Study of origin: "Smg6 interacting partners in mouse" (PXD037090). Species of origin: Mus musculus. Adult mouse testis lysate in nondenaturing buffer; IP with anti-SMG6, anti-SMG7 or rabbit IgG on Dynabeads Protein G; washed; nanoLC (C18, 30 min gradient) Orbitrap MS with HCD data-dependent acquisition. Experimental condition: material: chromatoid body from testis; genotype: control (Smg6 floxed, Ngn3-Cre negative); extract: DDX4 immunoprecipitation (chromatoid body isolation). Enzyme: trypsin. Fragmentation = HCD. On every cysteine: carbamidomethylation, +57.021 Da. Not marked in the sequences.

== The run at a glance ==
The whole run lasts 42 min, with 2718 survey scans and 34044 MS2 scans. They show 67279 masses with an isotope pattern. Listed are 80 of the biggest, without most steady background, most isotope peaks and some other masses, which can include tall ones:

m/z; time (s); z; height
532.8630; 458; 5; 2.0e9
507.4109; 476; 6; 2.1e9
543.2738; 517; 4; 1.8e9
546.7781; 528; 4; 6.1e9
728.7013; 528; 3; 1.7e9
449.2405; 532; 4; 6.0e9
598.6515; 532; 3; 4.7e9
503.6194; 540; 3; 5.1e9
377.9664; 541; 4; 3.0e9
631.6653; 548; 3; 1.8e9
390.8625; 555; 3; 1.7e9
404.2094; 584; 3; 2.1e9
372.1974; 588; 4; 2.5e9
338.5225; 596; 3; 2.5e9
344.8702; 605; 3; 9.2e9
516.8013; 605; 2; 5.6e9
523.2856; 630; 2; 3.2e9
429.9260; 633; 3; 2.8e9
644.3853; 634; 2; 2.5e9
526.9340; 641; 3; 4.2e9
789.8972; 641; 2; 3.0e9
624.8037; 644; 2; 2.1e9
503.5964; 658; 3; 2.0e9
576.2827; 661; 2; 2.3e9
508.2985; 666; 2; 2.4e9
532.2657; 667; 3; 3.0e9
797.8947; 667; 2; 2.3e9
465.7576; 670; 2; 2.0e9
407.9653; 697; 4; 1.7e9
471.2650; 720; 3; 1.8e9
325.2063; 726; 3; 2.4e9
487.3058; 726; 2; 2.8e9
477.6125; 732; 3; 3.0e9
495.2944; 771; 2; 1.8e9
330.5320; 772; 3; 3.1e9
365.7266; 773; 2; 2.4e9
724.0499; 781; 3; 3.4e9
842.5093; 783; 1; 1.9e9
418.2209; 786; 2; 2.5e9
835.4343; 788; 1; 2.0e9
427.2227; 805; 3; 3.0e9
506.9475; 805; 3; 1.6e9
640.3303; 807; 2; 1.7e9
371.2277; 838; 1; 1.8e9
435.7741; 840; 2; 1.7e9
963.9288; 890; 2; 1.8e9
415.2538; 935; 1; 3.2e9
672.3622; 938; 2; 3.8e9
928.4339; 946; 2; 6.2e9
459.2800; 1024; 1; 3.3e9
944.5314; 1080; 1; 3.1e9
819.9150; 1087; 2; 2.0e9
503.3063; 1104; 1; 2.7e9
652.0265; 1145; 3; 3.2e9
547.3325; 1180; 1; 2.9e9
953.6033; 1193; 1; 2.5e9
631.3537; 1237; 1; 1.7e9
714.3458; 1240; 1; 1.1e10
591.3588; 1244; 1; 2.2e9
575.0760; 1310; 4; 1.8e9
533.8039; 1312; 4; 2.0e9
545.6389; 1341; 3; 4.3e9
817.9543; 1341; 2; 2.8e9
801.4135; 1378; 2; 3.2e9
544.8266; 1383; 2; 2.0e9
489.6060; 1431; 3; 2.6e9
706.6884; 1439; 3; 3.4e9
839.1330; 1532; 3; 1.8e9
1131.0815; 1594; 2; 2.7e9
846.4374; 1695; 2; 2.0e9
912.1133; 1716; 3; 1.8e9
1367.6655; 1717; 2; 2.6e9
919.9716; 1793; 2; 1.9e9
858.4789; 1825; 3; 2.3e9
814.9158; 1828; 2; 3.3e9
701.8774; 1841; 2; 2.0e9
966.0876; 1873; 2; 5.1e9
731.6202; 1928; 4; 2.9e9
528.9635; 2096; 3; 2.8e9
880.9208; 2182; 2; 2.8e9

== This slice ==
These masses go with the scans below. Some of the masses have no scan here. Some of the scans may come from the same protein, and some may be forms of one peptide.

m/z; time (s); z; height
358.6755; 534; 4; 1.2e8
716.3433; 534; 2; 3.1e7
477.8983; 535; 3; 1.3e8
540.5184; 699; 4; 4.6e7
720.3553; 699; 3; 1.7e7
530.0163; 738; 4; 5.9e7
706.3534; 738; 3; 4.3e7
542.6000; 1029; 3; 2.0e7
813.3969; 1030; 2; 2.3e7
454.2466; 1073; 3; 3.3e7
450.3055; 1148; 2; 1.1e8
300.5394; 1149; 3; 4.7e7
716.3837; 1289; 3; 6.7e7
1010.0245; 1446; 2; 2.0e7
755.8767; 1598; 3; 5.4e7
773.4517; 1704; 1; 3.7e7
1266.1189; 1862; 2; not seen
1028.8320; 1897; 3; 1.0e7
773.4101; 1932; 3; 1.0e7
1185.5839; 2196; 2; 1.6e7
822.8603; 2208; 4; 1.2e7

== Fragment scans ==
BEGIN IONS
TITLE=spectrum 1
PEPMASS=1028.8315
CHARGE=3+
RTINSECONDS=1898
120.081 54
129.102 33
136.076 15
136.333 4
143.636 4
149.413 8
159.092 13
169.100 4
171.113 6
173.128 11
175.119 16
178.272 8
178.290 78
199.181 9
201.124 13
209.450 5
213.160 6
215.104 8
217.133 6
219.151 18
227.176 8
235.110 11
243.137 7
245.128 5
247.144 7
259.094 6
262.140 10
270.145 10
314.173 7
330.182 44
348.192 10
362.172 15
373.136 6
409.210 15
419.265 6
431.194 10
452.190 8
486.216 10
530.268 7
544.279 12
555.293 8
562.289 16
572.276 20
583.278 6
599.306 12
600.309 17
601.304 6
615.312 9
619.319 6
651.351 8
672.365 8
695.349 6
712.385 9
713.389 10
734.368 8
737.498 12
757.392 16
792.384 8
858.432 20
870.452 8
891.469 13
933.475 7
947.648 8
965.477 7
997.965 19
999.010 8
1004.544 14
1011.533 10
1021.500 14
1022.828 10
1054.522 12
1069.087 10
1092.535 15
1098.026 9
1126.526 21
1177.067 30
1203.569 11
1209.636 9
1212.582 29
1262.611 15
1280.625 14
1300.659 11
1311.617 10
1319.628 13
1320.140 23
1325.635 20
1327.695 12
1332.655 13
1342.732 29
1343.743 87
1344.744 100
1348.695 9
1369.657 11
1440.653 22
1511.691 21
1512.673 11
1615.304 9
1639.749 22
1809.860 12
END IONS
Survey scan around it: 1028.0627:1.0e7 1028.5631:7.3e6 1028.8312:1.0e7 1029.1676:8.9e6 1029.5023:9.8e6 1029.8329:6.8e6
Labelled peaks: 120.081 imm(F); 330.182 b3-H2O; 129.102 y1-H2O; 1177.067 y23^2+; 1212.582 y24^2+; 1320.140 y26^2+ isotope; 1440.653 y12; 1639.749 y15; 1511.691 y13; 1126.526 y22^2+; 858.432 y7; 572.276 y4; 997.965 y19^2+; 757.392 y6; 562.289 b5; 136.076 imm(Y); 1092.535 y9; 362.172 internal FVD; 409.210 y3; 1262.611 y11-H2O; 1280.625 y11; 1021.500 y8; 1319.628 y26^2+; 201.124 b2; 1332.655 b14; 1054.522 y20^2+; 1809.860 y17; 544.279 b5-H2O; 1203.569 y24-H2O^2+; 173.128 a2; 262.140 y2; 348.192 b3; 1022.828 parent-H2O^3+; 1098.026 y21^2+; 314.173 internal VDV
Candidates, best first:
- LSFVDVATGSLGQGLGAACGMAYTGKYFDK | 99%

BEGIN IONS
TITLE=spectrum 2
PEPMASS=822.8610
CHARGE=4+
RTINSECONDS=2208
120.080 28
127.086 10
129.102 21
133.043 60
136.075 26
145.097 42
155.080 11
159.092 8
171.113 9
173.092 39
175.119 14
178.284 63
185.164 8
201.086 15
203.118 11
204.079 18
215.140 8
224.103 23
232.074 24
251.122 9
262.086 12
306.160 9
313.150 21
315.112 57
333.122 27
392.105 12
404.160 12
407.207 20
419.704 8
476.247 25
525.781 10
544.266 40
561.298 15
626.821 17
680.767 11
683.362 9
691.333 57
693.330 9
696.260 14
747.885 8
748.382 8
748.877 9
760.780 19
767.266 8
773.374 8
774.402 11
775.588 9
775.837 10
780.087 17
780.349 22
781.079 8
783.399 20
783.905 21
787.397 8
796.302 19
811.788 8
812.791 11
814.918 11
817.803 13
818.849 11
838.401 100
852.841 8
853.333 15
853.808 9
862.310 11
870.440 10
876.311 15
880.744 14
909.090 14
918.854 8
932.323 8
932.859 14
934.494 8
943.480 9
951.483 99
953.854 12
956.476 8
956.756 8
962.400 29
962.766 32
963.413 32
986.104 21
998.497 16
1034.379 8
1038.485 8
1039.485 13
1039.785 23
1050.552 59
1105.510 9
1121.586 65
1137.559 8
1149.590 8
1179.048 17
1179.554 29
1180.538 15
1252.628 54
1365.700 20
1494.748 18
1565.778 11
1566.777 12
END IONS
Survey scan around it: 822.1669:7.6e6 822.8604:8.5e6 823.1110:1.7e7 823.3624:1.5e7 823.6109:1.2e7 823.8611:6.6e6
Labelled peaks: 838.401 y6; 951.483 y7; 1121.586 y9; 133.043 imm(C(cam)); 1050.552 y8; 315.112 b3-H2O; 691.333 y5; 1252.628 y10; 145.097 a2; 544.266 y4; 173.092 b2; 1179.554 y20^2+ isotope; 120.080 imm(F); 333.122 b3; 476.247 y7^2+; 232.074 internal CA; 783.905 y13^2+ isotope; 986.104 y26^3+; 407.207 y3; 1365.700 y11; 783.399 y13^2+; 1494.748 y12; 204.079 internal CA-CO; 626.821 y10^2+; 1179.048 y20^2+; 561.298 y9^2+; 201.086 internal AE; 909.090 y24^3+; 175.119 y1; 404.160 b4; 262.086 internal TC; 1566.777 y13 isotope; 392.105 internal CAC; 812.791 b15^2+; 1565.778 y13; 155.080 b2-H2O; 862.310 b16^2+; 774.402 y13-H2O^2+; 525.781 y8^2+; 171.113 internal VA; 683.362 y11^2+; 306.160 y2; 748.877 y12^2+ 2nd isotope; 748.382 y12^2+ isotope; 956.476 y16^2+; 419.704 y6^2+; 747.885 y12^2+; 932.323 b9
Candidates, best first:
- ATCACSSGHPTSCCSVAEIMAVLFFHTMR | 99%

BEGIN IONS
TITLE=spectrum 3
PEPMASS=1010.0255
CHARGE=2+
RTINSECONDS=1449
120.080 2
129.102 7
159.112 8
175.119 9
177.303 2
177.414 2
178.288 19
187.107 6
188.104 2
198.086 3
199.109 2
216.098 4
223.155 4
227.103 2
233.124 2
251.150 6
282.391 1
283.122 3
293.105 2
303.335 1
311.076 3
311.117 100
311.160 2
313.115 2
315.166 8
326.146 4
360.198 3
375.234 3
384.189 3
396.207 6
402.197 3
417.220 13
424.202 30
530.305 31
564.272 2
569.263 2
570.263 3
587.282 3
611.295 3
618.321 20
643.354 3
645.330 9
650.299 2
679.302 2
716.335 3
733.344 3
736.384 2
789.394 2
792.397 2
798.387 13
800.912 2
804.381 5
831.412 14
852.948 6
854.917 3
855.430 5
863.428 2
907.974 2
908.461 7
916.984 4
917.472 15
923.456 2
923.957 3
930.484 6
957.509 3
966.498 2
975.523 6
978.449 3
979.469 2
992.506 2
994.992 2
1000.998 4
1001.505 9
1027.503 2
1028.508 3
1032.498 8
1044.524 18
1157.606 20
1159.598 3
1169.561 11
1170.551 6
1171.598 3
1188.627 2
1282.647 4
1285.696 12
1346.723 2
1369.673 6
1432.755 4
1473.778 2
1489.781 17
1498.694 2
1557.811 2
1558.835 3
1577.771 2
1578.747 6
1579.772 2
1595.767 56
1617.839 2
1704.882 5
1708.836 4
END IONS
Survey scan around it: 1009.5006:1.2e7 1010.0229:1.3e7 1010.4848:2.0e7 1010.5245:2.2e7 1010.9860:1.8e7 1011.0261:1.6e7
Labelled peaks: 530.305 y5; 1157.606 y10; 1044.524 y9; 1489.781 y13; 831.412 y7; 417.220 y4; 1285.696 y11; 1001.505 parent-NH3^2+; 645.330 y6; 175.119 y1; 315.166 b3; 159.112 a2; 908.461 y16-NH3^2+; 187.107 b2; 930.484 y8; 975.523 b9; 852.948 y15^2+; 1704.882 y15; 1432.755 y12; 916.984 y16^2+; 643.354 y11^2+; 957.509 b9-H2O; 587.282 b6; 360.198 y3; 716.335 b7-H2O; 1171.598 b11-NH3; 384.189 b4-H2O; 402.197 b4; 1028.508 y9-NH3 isotope; 800.912 y14-NH3^2+; 1617.839 y14; 907.974 y16-H2O^2+; 1027.503 y9-NH3; 1188.627 b11; 966.498 y17^2+; 120.080 imm(F); 569.263 b6-H2O
Candidates, best first:
- SVQSQGFKLNVWDIGGQR | 99%

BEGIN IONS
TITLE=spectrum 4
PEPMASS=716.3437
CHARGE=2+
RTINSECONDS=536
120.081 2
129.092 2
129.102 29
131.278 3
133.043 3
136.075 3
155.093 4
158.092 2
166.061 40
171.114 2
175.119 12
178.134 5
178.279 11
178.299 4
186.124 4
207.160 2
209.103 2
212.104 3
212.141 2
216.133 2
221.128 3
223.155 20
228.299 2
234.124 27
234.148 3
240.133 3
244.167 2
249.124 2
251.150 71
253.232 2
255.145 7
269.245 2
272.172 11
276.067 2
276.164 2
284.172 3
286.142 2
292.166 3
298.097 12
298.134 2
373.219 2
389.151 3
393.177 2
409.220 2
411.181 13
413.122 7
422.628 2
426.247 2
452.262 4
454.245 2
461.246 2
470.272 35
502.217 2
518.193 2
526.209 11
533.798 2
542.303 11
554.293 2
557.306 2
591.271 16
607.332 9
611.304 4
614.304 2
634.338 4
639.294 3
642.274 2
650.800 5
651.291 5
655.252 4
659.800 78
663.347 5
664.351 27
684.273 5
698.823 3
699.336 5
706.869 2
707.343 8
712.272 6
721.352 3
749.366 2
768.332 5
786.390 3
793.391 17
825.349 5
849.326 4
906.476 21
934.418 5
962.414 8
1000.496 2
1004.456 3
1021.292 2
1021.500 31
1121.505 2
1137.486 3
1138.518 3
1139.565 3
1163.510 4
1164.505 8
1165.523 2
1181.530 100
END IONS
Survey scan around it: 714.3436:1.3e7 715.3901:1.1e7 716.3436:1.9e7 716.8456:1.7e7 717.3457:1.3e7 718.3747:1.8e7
Labelled peaks: 1181.530 y10; 659.800 y11^2+; 251.150 b2; 470.272 y4; 1021.500 y9; 664.351 y6; 906.476 y8; 223.155 a2; 793.391 y7; 591.271 y10^2+; 411.181 b3; 298.097 internal HC; 175.119 y1; 272.172 y2; 526.209 b4; 607.332 y5; 962.414 b8; 707.343 parent-H2O^2+; 1164.505 y10-NH3; 255.145 y2-NH3; 413.122 internal HCD; 934.418 a8; 768.332 b6; 650.800 y11-H2O^2+; 651.291 y11-NH3^2+; 825.349 b7; 452.262 y4-H2O; 133.043 imm(C(cam)); 639.294 b5; 389.151 internal CDL; 373.219 y3; 518.193 internal CDLE; 276.067 internal CD; 158.092 y1-NH3
Candidates, best first:
- IHCDLEGHPTPR | 99%

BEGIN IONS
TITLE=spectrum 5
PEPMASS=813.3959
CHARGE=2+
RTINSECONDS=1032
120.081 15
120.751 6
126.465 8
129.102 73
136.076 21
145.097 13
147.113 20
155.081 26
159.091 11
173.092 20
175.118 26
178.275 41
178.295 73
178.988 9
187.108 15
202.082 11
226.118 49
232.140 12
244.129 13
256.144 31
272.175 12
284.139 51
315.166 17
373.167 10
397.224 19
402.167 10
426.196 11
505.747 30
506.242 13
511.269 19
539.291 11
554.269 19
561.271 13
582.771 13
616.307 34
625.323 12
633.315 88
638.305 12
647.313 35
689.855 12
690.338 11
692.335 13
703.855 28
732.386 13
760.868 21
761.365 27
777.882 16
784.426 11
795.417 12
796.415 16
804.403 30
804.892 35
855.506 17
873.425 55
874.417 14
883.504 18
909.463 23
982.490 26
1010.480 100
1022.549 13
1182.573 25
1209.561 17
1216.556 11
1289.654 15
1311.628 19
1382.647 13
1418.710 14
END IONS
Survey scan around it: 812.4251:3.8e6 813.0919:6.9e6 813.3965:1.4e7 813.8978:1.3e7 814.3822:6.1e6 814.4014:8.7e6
Labelled peaks: 1010.480 b9; 873.425 b8; 284.139 internal PW; 226.118 b3-H2O; 647.313 b11^2+; 804.892 parent-NH3^2+; 616.307 y5; 256.144 internal PW-CO; 505.747 b9^2+; 804.403 parent-H2O^2+; 703.855 b12^2+; 761.365 b13^2+ isotope; 155.081 b2-H2O; 982.490 a9; 1182.573 y9; 909.463 y7; 760.868 b13^2+; 173.092 b2; 511.269 internal PWLN; 554.269 b10^2+; 1311.628 y10; 397.224 internal PWL; 315.166 b4; 777.882 y13^2+; 1382.647 y11; 244.129 b3; 1022.549 y8; 145.097 a2; 638.305 b11-H2O^2+; 202.082 y2-H2O; 426.196 b5-H2O; 159.091 imm(W)
Candidates, best first:
- ATAAECLRHPWLNS | 99%

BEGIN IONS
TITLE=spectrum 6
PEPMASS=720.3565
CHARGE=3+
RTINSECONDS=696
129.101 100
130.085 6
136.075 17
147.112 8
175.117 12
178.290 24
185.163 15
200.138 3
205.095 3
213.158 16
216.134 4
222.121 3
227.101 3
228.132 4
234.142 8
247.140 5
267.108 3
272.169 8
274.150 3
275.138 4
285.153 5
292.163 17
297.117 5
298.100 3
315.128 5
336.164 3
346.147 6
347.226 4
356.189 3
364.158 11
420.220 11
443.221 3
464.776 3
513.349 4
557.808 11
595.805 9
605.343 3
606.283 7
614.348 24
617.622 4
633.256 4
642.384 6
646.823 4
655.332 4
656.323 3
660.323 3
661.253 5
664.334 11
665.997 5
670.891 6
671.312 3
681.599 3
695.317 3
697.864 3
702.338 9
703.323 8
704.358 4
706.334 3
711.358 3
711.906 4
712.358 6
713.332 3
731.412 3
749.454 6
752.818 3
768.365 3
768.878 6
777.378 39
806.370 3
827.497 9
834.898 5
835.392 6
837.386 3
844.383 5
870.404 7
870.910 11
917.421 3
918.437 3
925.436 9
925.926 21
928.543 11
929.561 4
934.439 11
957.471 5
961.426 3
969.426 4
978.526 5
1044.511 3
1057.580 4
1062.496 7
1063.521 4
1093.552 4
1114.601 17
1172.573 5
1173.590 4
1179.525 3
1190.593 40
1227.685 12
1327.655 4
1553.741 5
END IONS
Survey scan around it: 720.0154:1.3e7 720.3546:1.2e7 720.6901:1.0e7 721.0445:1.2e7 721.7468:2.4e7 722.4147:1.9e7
Labelled peaks: 129.101 y1-H2O; 1190.593 y10; 777.378 y13^2+; 925.926 y16-NH3^2+; 292.163 b2; 136.075 imm(Y); 664.334 y11^2+; 934.439 y16^2+; 364.158 internal PEH; 870.910 y15^2+ isotope; 420.220 b3; 595.805 y10^2+; 925.436 y16-H2O^2+; 234.142 y2; 147.112 y1; 703.323 b6; 870.404 y15^2+; 606.283 b5; 835.392 y14^2+ isotope; 749.454 y6; 130.085 y1-NH3; 768.878 y13-NH3^2+; 346.147 internal PEH-H2O; 978.526 y8; 1553.741 y13; 834.898 y14^2+; 665.997 y17^3+; 315.128 internal QAD; 969.426 b8; 655.332 y11-H2O^2+; 1173.590 y10-NH3; 275.138 b2-NH3; 347.226 y3; 1093.552 y9; 216.134 y2-H2O; 1327.655 y11; 768.365 y13-H2O^2+; 274.150 b2-H2O; 443.221 internal KQAD
Candidates, best first:
- YKQADPEHPDNDRFVLSK | 99%
Probable second peptide in the scan: VLLGETGKEKLPR [z=2] - 175.117 y1; 213.158 b2; 272.169 y2; 642.384 y5; 827.497 y7; 928.543 y8; 1114.601 y10; 1227.685 y11

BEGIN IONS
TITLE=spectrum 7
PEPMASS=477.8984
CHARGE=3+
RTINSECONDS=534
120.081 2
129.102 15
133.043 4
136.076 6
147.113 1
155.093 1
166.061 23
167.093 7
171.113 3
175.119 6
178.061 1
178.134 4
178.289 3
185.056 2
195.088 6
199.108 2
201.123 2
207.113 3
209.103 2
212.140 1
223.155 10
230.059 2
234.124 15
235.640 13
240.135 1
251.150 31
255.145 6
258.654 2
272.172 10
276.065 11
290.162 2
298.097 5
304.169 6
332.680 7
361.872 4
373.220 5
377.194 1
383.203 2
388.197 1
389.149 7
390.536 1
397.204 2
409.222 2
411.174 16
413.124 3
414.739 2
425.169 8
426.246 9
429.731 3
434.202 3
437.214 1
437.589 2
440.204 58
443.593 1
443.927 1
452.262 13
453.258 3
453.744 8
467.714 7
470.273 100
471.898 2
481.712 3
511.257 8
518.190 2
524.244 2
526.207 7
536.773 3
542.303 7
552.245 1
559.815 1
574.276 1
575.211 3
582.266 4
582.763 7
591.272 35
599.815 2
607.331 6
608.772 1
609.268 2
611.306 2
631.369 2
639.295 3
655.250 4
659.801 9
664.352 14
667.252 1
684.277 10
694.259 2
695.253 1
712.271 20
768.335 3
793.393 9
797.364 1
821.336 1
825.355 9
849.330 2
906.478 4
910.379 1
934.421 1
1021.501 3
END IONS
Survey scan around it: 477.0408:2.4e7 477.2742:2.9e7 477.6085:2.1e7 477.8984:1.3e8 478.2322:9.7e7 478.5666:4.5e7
Same neutral mass as scan 4, at another charge and at about the same time. The peaks in common include scan 4's y4, y5, y6, y7, y8, y9, y10^2+ and y11^2+.
Labelled peaks: 470.273 y4; 440.204 y11^3+; 591.272 y10^2+; 251.150 b2; 664.352 y6; 452.262 y4-H2O; 235.640 y4^2+; 276.065 internal CD; 272.172 y2; 223.155 a2; 659.801 y11^2+; 825.355 b7; 793.393 y7; 511.257 y9^2+; 453.744 y8^2+; 526.207 b4; 332.680 y6^2+; 582.763 y10-NH3^2+; 167.093 internal GH-CO; 389.149 internal CDL; 195.088 internal GH; 607.331 y5; 175.119 y1; 255.145 y2-NH3; 304.169 y5^2+; 373.220 y3; 298.097 internal HC; 582.266 y10-H2O^2+; 906.478 y8; 133.043 imm(C(cam)); 639.295 b5; 413.124 internal HCD; 481.712 b8^2+; 1021.501 y9; 768.335 b6; 171.113 internal PT-CO; 397.204 y7^2+; 199.108 internal PT; 518.190 internal CDLE; 471.898 parent-H2O^3+; 797.364 a7; 437.214 internal LEGH; 388.197 y7-H2O^2+
Candidates, best first:
- IHCDLEGHPTPR | 99%

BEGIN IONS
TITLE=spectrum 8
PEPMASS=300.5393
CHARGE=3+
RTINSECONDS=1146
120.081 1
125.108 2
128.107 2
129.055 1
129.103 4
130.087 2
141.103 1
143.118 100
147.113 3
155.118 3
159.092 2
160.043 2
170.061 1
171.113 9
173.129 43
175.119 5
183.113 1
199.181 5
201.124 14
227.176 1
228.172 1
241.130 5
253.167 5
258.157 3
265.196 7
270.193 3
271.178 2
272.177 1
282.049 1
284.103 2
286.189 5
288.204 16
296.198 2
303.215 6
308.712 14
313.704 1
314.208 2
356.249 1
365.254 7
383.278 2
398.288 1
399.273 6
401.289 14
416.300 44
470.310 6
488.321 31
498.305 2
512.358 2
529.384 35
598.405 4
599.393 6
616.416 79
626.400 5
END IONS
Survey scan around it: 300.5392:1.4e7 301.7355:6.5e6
Labelled peaks: 143.118 a2; 616.416 y5; 416.300 y3; 173.129 internal LS-CO; 529.384 y4; 308.712 y5^2+; 201.124 internal LS; 171.113 b2; 365.254 y6^2+; 265.196 y4^2+; 303.215 y2; 599.393 y5-NH3; 470.310 internal SILR; 399.273 y3-NH3; 286.189 y2-NH3; 199.181 internal LL-CO; 598.405 y5-H2O; 129.103 y1-H2O; 147.113 y1; 270.193 internal LR; 512.358 y4-NH3; 383.278 internal ILR; 130.087 y1-NH3; 296.198 internal LLS-H2O; 314.208 internal LLS; 227.176 internal LL; 183.113 internal LS-H2O; 398.288 y3-H2O; 356.249 y6-H2O^2+
Candidates, best first:
- GLLSILRK | 99%

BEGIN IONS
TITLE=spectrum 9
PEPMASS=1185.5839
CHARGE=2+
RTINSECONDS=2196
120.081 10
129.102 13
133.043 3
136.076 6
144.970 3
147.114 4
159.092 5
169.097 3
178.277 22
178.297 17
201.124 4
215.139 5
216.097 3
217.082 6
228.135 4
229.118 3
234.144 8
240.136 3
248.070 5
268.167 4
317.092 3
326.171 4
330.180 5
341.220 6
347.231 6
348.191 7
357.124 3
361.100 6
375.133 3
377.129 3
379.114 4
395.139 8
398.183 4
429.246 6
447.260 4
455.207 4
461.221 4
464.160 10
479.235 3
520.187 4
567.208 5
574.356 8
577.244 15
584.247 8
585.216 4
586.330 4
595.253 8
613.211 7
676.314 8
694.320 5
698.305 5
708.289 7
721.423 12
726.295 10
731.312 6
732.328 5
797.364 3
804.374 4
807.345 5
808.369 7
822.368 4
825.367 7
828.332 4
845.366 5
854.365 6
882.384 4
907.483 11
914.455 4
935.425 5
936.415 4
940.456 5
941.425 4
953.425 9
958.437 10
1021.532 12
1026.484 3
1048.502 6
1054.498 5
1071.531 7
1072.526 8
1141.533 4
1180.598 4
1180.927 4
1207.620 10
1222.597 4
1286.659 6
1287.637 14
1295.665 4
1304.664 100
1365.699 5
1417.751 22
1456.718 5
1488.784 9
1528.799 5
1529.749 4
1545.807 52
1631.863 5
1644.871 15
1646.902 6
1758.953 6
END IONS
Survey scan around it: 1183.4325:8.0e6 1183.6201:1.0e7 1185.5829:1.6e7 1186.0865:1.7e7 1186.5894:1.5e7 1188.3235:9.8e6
Labelled peaks: 1304.664 y11; 1545.807 y14; 1417.751 y12; 1644.871 y15; 1287.637 y11-NH3; 129.102 y1-H2O; 721.423 y6; 1021.532 y9; 907.483 y8; 726.295 b6; 1207.620 y10; 120.081 imm(F); 953.425 b9; 1488.784 y13; 584.247 internal PWNGE; 574.356 y5; 234.144 y2; 395.139 internal CSF; 708.289 b6-H2O; 825.367 b7; 348.191 internal SFL; 613.211 b5; 347.231 y3; 341.220 internal NLL; 731.312 internal PWNGEF; 1286.659 y11-H2O; 1048.502 b10-H2O; 361.100 b3-H2O; 935.425 b9-H2O; 1528.799 y14-NH3; 159.092 imm(W); 807.345 b7-H2O; 698.305 a6; 248.070 internal SC; 330.180 internal SFL-H2O; 201.124 internal LS; 147.114 y1; 585.216 a5; 882.384 b8; 228.135 internal NL; 398.183 internal PWN; 455.207 internal PWNG; 447.260 internal SFLV; 379.114 b3; 377.129 internal CSF-H2O; 133.043 imm(C(cam)); 797.364 a7
Candidates, best first:
- MSCSFLVGALPWNGEFNLLSK | 99%

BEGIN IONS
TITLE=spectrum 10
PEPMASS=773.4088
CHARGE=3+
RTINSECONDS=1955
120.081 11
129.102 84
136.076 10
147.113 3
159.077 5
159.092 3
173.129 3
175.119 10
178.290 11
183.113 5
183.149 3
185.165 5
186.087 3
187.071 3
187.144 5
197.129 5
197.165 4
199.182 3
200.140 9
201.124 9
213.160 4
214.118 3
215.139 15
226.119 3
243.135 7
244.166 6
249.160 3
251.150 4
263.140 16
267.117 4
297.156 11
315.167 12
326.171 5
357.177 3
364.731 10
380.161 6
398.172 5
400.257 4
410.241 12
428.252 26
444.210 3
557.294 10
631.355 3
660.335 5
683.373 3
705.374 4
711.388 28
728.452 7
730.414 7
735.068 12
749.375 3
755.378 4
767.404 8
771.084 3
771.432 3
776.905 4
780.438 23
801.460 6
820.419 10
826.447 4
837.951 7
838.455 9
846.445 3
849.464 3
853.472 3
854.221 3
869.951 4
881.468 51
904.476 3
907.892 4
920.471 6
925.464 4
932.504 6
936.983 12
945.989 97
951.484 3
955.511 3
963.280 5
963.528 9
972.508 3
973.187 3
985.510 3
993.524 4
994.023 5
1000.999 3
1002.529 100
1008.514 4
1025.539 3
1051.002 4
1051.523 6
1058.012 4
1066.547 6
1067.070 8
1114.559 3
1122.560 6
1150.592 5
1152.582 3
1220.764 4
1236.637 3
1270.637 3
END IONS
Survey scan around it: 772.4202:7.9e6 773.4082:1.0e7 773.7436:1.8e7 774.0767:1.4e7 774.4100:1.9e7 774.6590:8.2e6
Labelled peaks: 1002.529 y17^2+; 945.989 y16^2+; 881.468 y15^2+; 711.388 y18^3+; 428.252 b4; 780.438 y13^2+; 215.139 internal LE-CO; 410.241 b4-H2O; 315.167 b3; 735.068 y19^3+; 936.983 y16-H2O^2+; 297.156 b3-H2O; 120.081 imm(F); 364.731 y6^2+; 557.294 b5; 175.119 y1; 200.140 internal AK; 838.455 y14^2+ isotope; 767.404 parent-H2O^3+; 837.951 y14^2+; 728.452 y6; 243.135 internal LE; 994.023 y17-NH3^2+; 185.165 internal VL-CO; 159.077 a2; 826.447 y7-NH3; 213.160 internal VL; 400.257 a4; 993.524 y17-H2O^2+; 357.177 internal LQD; 187.071 b2; 771.432 y13-H2O^2+; 186.087 internal AN
Candidates, best first:
- DAKLESDTFQVLQDVANRLR | 90%

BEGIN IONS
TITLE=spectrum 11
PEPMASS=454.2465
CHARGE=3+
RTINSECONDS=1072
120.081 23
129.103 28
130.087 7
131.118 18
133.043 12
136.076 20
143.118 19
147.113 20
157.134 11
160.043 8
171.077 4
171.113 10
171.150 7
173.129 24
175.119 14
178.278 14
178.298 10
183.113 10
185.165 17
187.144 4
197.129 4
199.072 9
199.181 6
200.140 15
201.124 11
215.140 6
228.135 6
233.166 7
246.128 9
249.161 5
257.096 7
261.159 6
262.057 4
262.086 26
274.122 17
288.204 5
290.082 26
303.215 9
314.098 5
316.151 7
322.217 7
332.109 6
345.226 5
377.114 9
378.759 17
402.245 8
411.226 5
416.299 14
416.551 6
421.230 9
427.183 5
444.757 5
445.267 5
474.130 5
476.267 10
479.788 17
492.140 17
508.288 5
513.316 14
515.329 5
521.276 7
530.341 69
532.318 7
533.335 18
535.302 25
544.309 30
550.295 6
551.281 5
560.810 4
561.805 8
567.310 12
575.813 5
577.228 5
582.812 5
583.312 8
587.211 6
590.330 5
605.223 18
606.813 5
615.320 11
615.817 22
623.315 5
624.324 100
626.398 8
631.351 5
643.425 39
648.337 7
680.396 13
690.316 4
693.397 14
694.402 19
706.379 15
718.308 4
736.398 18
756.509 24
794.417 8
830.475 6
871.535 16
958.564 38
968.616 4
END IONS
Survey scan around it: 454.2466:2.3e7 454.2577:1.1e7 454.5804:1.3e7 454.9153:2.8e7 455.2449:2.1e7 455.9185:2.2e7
Labelled peaks: 624.324 y10^2+; 530.341 y4; 643.425 y5; 958.564 y8; 544.309 y9^2+; 129.103 y1-H2O; 262.086 internal CE-CO; 290.082 internal CE; 535.302 y9-H2O^2+; 756.509 y6; 615.817 y10-NH3^2+; 147.113 y1; 605.223 b5; 274.122 b2; 479.788 y8^2+; 492.140 internal CESD; 378.759 y6^2+; 871.535 y7; 200.140 y3-NH3^2+; 513.316 y4-NH3; 416.299 y3; 133.043 imm(C(cam)); 615.320 y10-H2O^2+; 246.128 a2; 303.215 y2; 377.114 internal CES; 626.398 y5-NH3; 322.217 y5^2+; 130.087 y1-NH3; 316.151 internal SDL; 587.211 b5-H2O; 416.551 y10^3+; 228.135 internal LN; 332.109 internal ESD; 577.228 a5; 314.098 internal ESD-H2O; 690.316 a6; 718.308 b6
Candidates, best first:
- ICESDLLNLRK | 99%

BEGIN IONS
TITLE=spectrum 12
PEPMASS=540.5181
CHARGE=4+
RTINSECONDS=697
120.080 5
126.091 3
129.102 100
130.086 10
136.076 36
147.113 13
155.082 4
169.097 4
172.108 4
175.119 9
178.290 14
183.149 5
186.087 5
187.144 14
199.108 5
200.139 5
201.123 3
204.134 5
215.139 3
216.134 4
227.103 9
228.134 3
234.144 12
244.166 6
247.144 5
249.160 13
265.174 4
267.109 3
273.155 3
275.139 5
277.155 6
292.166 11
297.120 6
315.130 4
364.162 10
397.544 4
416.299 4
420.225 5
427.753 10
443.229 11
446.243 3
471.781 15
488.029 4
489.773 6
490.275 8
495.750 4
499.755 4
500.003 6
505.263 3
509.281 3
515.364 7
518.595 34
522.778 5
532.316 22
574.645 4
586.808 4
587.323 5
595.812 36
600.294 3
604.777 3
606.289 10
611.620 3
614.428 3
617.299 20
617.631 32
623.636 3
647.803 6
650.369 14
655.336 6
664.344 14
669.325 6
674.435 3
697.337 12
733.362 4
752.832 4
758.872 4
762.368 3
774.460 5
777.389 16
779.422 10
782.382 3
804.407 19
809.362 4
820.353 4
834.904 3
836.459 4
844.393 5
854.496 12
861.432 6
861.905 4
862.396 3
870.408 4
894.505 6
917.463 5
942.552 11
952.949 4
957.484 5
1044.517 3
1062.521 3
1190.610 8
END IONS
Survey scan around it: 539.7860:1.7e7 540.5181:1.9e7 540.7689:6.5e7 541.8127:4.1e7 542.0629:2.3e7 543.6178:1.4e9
The same neutral mass as scan 6, at another charge and at about the same time. Recurring here: scan 6's b5, y1, y2, y10, y10^2+, y11^2+, y13^2+ and y14^2+.
Labelled peaks: 129.102 y1-H2O; 595.812 y10^2+; 136.076 imm(Y); 518.595 y13^3+; 777.389 y13^2+; 664.344 y11^2+; 147.113 y1; 234.144 y2; 292.166 b2; 443.229 y11^3+; 130.086 y1-NH3; 606.289 b5; 364.162 internal PEH; 1190.610 y10; 500.003 y17^4+ isotope; 655.336 y11-H2O^2+; 489.773 y8^2+; 275.139 b2-NH3; 420.225 b3; 120.080 imm(F); 586.808 y10-H2O^2+; 315.130 internal QAD; 397.544 y10^3+; 216.134 y2-H2O; 499.755 y17^4+; 861.905 y15-NH3^2+; 834.904 y14^2+; 215.139 y4-NH3^2+
Candidates, best first:
- YKQADPEHPDNDRFVLSK | 99%

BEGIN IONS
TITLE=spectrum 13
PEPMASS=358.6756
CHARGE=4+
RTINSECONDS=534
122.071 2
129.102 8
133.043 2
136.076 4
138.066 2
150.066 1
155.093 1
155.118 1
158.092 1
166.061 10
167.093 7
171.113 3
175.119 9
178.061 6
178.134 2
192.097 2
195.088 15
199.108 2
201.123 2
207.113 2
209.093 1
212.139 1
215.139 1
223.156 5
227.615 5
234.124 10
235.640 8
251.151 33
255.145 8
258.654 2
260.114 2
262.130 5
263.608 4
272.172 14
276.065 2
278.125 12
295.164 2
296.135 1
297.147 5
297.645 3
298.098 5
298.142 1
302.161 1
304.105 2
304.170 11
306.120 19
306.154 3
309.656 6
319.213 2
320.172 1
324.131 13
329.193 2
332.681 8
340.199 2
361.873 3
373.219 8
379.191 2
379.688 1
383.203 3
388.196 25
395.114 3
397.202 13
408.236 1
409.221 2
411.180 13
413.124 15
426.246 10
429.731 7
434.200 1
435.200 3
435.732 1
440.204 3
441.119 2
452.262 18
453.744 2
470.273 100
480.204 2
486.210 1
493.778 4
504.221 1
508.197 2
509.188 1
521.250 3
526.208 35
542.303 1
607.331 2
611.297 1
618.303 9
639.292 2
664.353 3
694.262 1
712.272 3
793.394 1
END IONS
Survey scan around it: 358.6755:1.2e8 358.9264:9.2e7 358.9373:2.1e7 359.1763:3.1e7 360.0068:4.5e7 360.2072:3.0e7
Same neutral mass as scan 7, in a different charge state and at about the same time. Recurring here: scan 7's y5, y5^2+, y6, y6^2+, y7, y7^2+, y8^2+ and y11^3+.
Labelled peaks: 470.273 y4; 526.208 b4; 251.151 b2; 388.196 y7-H2O^2+; 306.120 internal EGH-H2O; 452.262 y4-H2O; 195.088 internal GH; 413.124 internal HCD; 272.172 y2; 324.131 internal EGH; 397.202 y7^2+; 411.180 b3; 304.170 y5^2+; 175.119 y1; 255.145 y2-NH3; 235.640 y4^2+; 373.219 y3; 332.681 y6^2+; 167.093 internal GH-CO; 223.156 a2; 298.098 internal HC; 263.608 b4^2+; 171.113 internal PT-CO; 440.204 y11^3+; 664.353 y6; 276.065 internal CD; 133.043 imm(C(cam)); 199.108 internal PT; 639.292 b5; 607.331 y5; 453.744 y8^2+; 508.197 b4-H2O; 295.164 y5-H2O^2+; 611.297 a5; 158.092 y1-NH3; 793.394 y7
Candidates, best first:
- IHCDLEGHPTPR | 99%

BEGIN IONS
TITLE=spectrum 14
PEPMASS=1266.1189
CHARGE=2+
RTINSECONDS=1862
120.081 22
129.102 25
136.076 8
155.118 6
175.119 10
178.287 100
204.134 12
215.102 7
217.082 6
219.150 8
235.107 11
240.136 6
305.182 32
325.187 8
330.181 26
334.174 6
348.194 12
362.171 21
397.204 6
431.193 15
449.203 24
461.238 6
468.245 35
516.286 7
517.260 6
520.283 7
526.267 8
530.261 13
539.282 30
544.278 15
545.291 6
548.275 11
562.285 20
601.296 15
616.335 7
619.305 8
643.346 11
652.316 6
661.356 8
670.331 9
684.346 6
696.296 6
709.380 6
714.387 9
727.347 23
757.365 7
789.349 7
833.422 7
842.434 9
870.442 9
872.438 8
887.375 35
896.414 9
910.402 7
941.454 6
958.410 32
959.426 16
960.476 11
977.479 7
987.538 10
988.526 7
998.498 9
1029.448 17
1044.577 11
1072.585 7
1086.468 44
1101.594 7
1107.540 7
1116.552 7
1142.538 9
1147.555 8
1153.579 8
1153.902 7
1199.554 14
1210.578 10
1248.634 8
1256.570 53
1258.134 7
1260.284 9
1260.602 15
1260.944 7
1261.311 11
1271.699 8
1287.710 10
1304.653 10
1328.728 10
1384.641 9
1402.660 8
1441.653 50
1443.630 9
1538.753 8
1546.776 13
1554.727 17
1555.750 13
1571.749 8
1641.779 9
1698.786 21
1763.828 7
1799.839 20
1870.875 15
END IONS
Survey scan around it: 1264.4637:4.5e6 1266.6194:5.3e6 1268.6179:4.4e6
Against scan 1, the neutral mass is about 553.25 Da lighter. Recurring here: that scan's b3 and b5. Moved by the same mass: that scan's y7 to 305.182 (y3 here), y8 to 468.245 (y4 here), y9 to 539.282 (y5 here).
Labelled peaks: 1256.570 y13; 1441.653 y15; 1086.468 y11; 468.245 y4; 887.375 y8; 305.182 y3; 958.410 y9; 539.282 y5; 330.181 b3-H2O; 129.102 y1-H2O; 449.203 internal SFVD; 727.347 y7; 120.081 imm(F); 362.171 internal FVD; 1698.786 y18; 562.285 b5; 1799.839 y19; 1029.448 y10; 1554.727 y16; 1870.875 y20; 544.278 b5-H2O; 1199.554 y12; 204.134 y2; 348.194 b3; 235.107 internal SF; 643.346 b6-H2O; 1641.779 y17; 1384.641 y14; 714.387 b7-H2O; 661.356 b6; 136.076 imm(Y); 215.102 internal VD; 461.238 internal FVDV; 334.174 internal SFV; 652.316 y6-H2O
Candidates, best first:
- LSFVDVATGSLGQGLGAACGMAYTGK | 99%

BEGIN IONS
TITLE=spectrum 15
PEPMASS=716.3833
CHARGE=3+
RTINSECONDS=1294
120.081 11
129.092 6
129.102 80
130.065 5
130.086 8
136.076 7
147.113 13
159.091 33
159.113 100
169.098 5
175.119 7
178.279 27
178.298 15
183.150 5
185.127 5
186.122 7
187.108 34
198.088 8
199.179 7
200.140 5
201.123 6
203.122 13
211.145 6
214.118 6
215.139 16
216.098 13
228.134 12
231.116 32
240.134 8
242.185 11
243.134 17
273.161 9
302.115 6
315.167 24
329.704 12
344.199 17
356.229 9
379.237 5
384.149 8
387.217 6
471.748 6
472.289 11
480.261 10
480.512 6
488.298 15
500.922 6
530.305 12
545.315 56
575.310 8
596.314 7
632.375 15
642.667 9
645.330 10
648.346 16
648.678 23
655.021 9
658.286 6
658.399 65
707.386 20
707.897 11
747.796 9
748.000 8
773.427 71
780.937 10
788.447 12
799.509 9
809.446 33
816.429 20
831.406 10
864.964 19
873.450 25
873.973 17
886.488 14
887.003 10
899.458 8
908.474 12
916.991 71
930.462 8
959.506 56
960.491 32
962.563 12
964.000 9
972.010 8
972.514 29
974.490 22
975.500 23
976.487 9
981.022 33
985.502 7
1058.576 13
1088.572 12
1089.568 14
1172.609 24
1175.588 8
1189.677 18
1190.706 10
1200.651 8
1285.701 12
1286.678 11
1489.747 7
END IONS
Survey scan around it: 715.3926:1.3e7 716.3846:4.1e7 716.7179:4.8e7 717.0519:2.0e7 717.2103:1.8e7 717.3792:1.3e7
Against scan 3, the neutral mass is about 128.09 Da heavier. Shared peaks include scan 3's b2 and b3. Shifted by that mass: scan 3's y3 to 488.298 (y4 here), y4 to 545.315 (y5 here), y5 to 658.399 (y6 here), y6 to 773.427 (y7 here), y7 to 959.506 (y8 here).
Labelled peaks: 159.113 a2; 129.102 y1-H2O; 773.427 y7; 916.991 y16^2+; 658.399 y6; 545.315 y5; 959.506 y8; 187.108 b2; 809.446 y14^2+; 159.091 imm(W); 981.022 y17^2+; 972.514 y17-NH3^2+; 315.167 b3; 1172.609 y10; 864.964 y15-NH3^2+; 488.298 y4; 1089.568 b10; 147.113 y1; 216.098 internal QS; 1058.576 y9; 1285.701 y11; 228.134 internal VQ; 908.474 y16-NH3^2+; 329.704 y6^2+; 120.081 imm(F); 242.185 internal KL; 780.937 y13^2+; 480.261 y8^2+; 273.161 y5^2+; 356.229 internal KLN; 972.010 y17-H2O^2+; 198.088 internal QS-H2O; 130.086 y1-NH3; 186.122 internal NV-CO; 1489.747 b13; 302.115 internal WD; 471.748 y8-NH3^2+; 214.118 internal NV; 387.217 y7^2+; 200.140 internal VQ-CO; 169.098 b2-H2O
Candidates, best first:
- SVQSQGFKLNVWDIGGQRK | 99%

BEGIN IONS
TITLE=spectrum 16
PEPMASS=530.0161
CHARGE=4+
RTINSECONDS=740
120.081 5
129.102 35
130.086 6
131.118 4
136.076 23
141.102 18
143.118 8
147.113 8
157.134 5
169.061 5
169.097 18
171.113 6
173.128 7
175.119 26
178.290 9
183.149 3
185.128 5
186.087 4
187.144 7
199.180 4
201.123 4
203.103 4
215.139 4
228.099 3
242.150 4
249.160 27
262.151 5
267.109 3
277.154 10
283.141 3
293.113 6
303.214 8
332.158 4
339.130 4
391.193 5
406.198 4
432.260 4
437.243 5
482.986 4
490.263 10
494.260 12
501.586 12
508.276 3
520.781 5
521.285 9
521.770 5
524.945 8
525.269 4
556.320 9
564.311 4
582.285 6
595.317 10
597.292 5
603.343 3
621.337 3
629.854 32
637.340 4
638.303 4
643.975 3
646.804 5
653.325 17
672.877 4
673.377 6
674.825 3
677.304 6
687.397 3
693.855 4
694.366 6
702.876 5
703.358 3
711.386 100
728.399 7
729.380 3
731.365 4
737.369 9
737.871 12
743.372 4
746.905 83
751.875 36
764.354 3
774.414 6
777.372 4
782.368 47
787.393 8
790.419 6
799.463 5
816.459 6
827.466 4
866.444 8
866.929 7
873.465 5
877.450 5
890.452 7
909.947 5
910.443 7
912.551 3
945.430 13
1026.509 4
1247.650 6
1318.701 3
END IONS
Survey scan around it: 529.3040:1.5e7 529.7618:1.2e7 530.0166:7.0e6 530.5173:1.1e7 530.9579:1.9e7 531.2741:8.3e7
Labelled peaks: 751.875 y12^2+; 175.119 y1; 136.076 imm(Y); 501.586 y12^3+; 595.317 y4; 787.393 y13^2+; 303.214 y2; 143.118 a2; 910.443 y16^2+ isotope; 582.285 y9^2+; 171.113 b2; 597.292 b7-H2O; 646.804 y10^2+; 909.947 y16^2+; 638.303 y10-NH3^2+; 1026.509 y8; 525.269 y13^3+; 432.260 y3; 743.372 y12-NH3^2+; 703.358 y11^2+
Candidates, best first:
- LGQSGTAPLEHCTAVYEKR | 99%

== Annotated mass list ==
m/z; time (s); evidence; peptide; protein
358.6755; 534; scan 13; IHCDLEGHPTPR; Tktl2
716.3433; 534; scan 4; IHCDLEGHPTPR; Tktl2
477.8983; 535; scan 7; IHCDLEGHPTPR; Tktl2
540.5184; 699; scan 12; YKQADPEHPDNDRFVLSK; Tktl2
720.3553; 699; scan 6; YKQADPEHPDNDRFVLSK; Tktl2
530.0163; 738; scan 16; LGQSGTAPLEHCTAVYEKR; Tktl2
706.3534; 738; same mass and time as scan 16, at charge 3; LGQSGTAPLEHCTAVYEKR; Tktl2
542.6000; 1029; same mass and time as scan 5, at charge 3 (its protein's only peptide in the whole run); ATAAECLRHPWLNS; Srpk1 (rests on one peptide)
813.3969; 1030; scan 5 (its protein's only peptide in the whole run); ATAAECLRHPWLNS; Srpk1 (rests on one peptide)
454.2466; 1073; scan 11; ICESDLLNLRK; Tktl2
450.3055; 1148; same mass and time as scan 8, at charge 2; GLLSILRK; Arl3
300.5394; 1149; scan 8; GLLSILRK; Arl3
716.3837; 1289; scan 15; SVQSQGFKLNVWDIGGQRK; Arl3
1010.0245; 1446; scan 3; SVQSQGFKLNVWDIGGQR; Arl3
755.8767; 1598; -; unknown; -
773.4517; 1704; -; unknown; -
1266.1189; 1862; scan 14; LSFVDVATGSLGQGLGAACGMAYTGK; Tktl2
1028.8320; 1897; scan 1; LSFVDVATGSLGQGLGAACGMAYTGKYFDK; Tktl2
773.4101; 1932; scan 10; DAKLESDTFQVLQDVANRLR; a variant or close relative of Tktl2
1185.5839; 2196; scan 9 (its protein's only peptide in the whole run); MSCSFLVGALPWNGEFNLLSK; Cst8 (rests on one peptide)
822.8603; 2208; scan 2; ATCACSSGHPTSCCSVAEIMAVLFFHTMR; Tktl2

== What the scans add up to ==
- Scans 1, 2, 4, 6, 7, 10, 11, 12, 13, 14 and 16: 8 peptides of Transketolase-like protein 2 (Tktl2, Q9D4D4) or of its close relatives.
- Scans 3, 8 and 15: 3 peptides of ADP-ribosylation factor-like protein 3 (Arl3, Q9WUL7). These scans cover residues 2-9 and 55-73 of its 182 residues.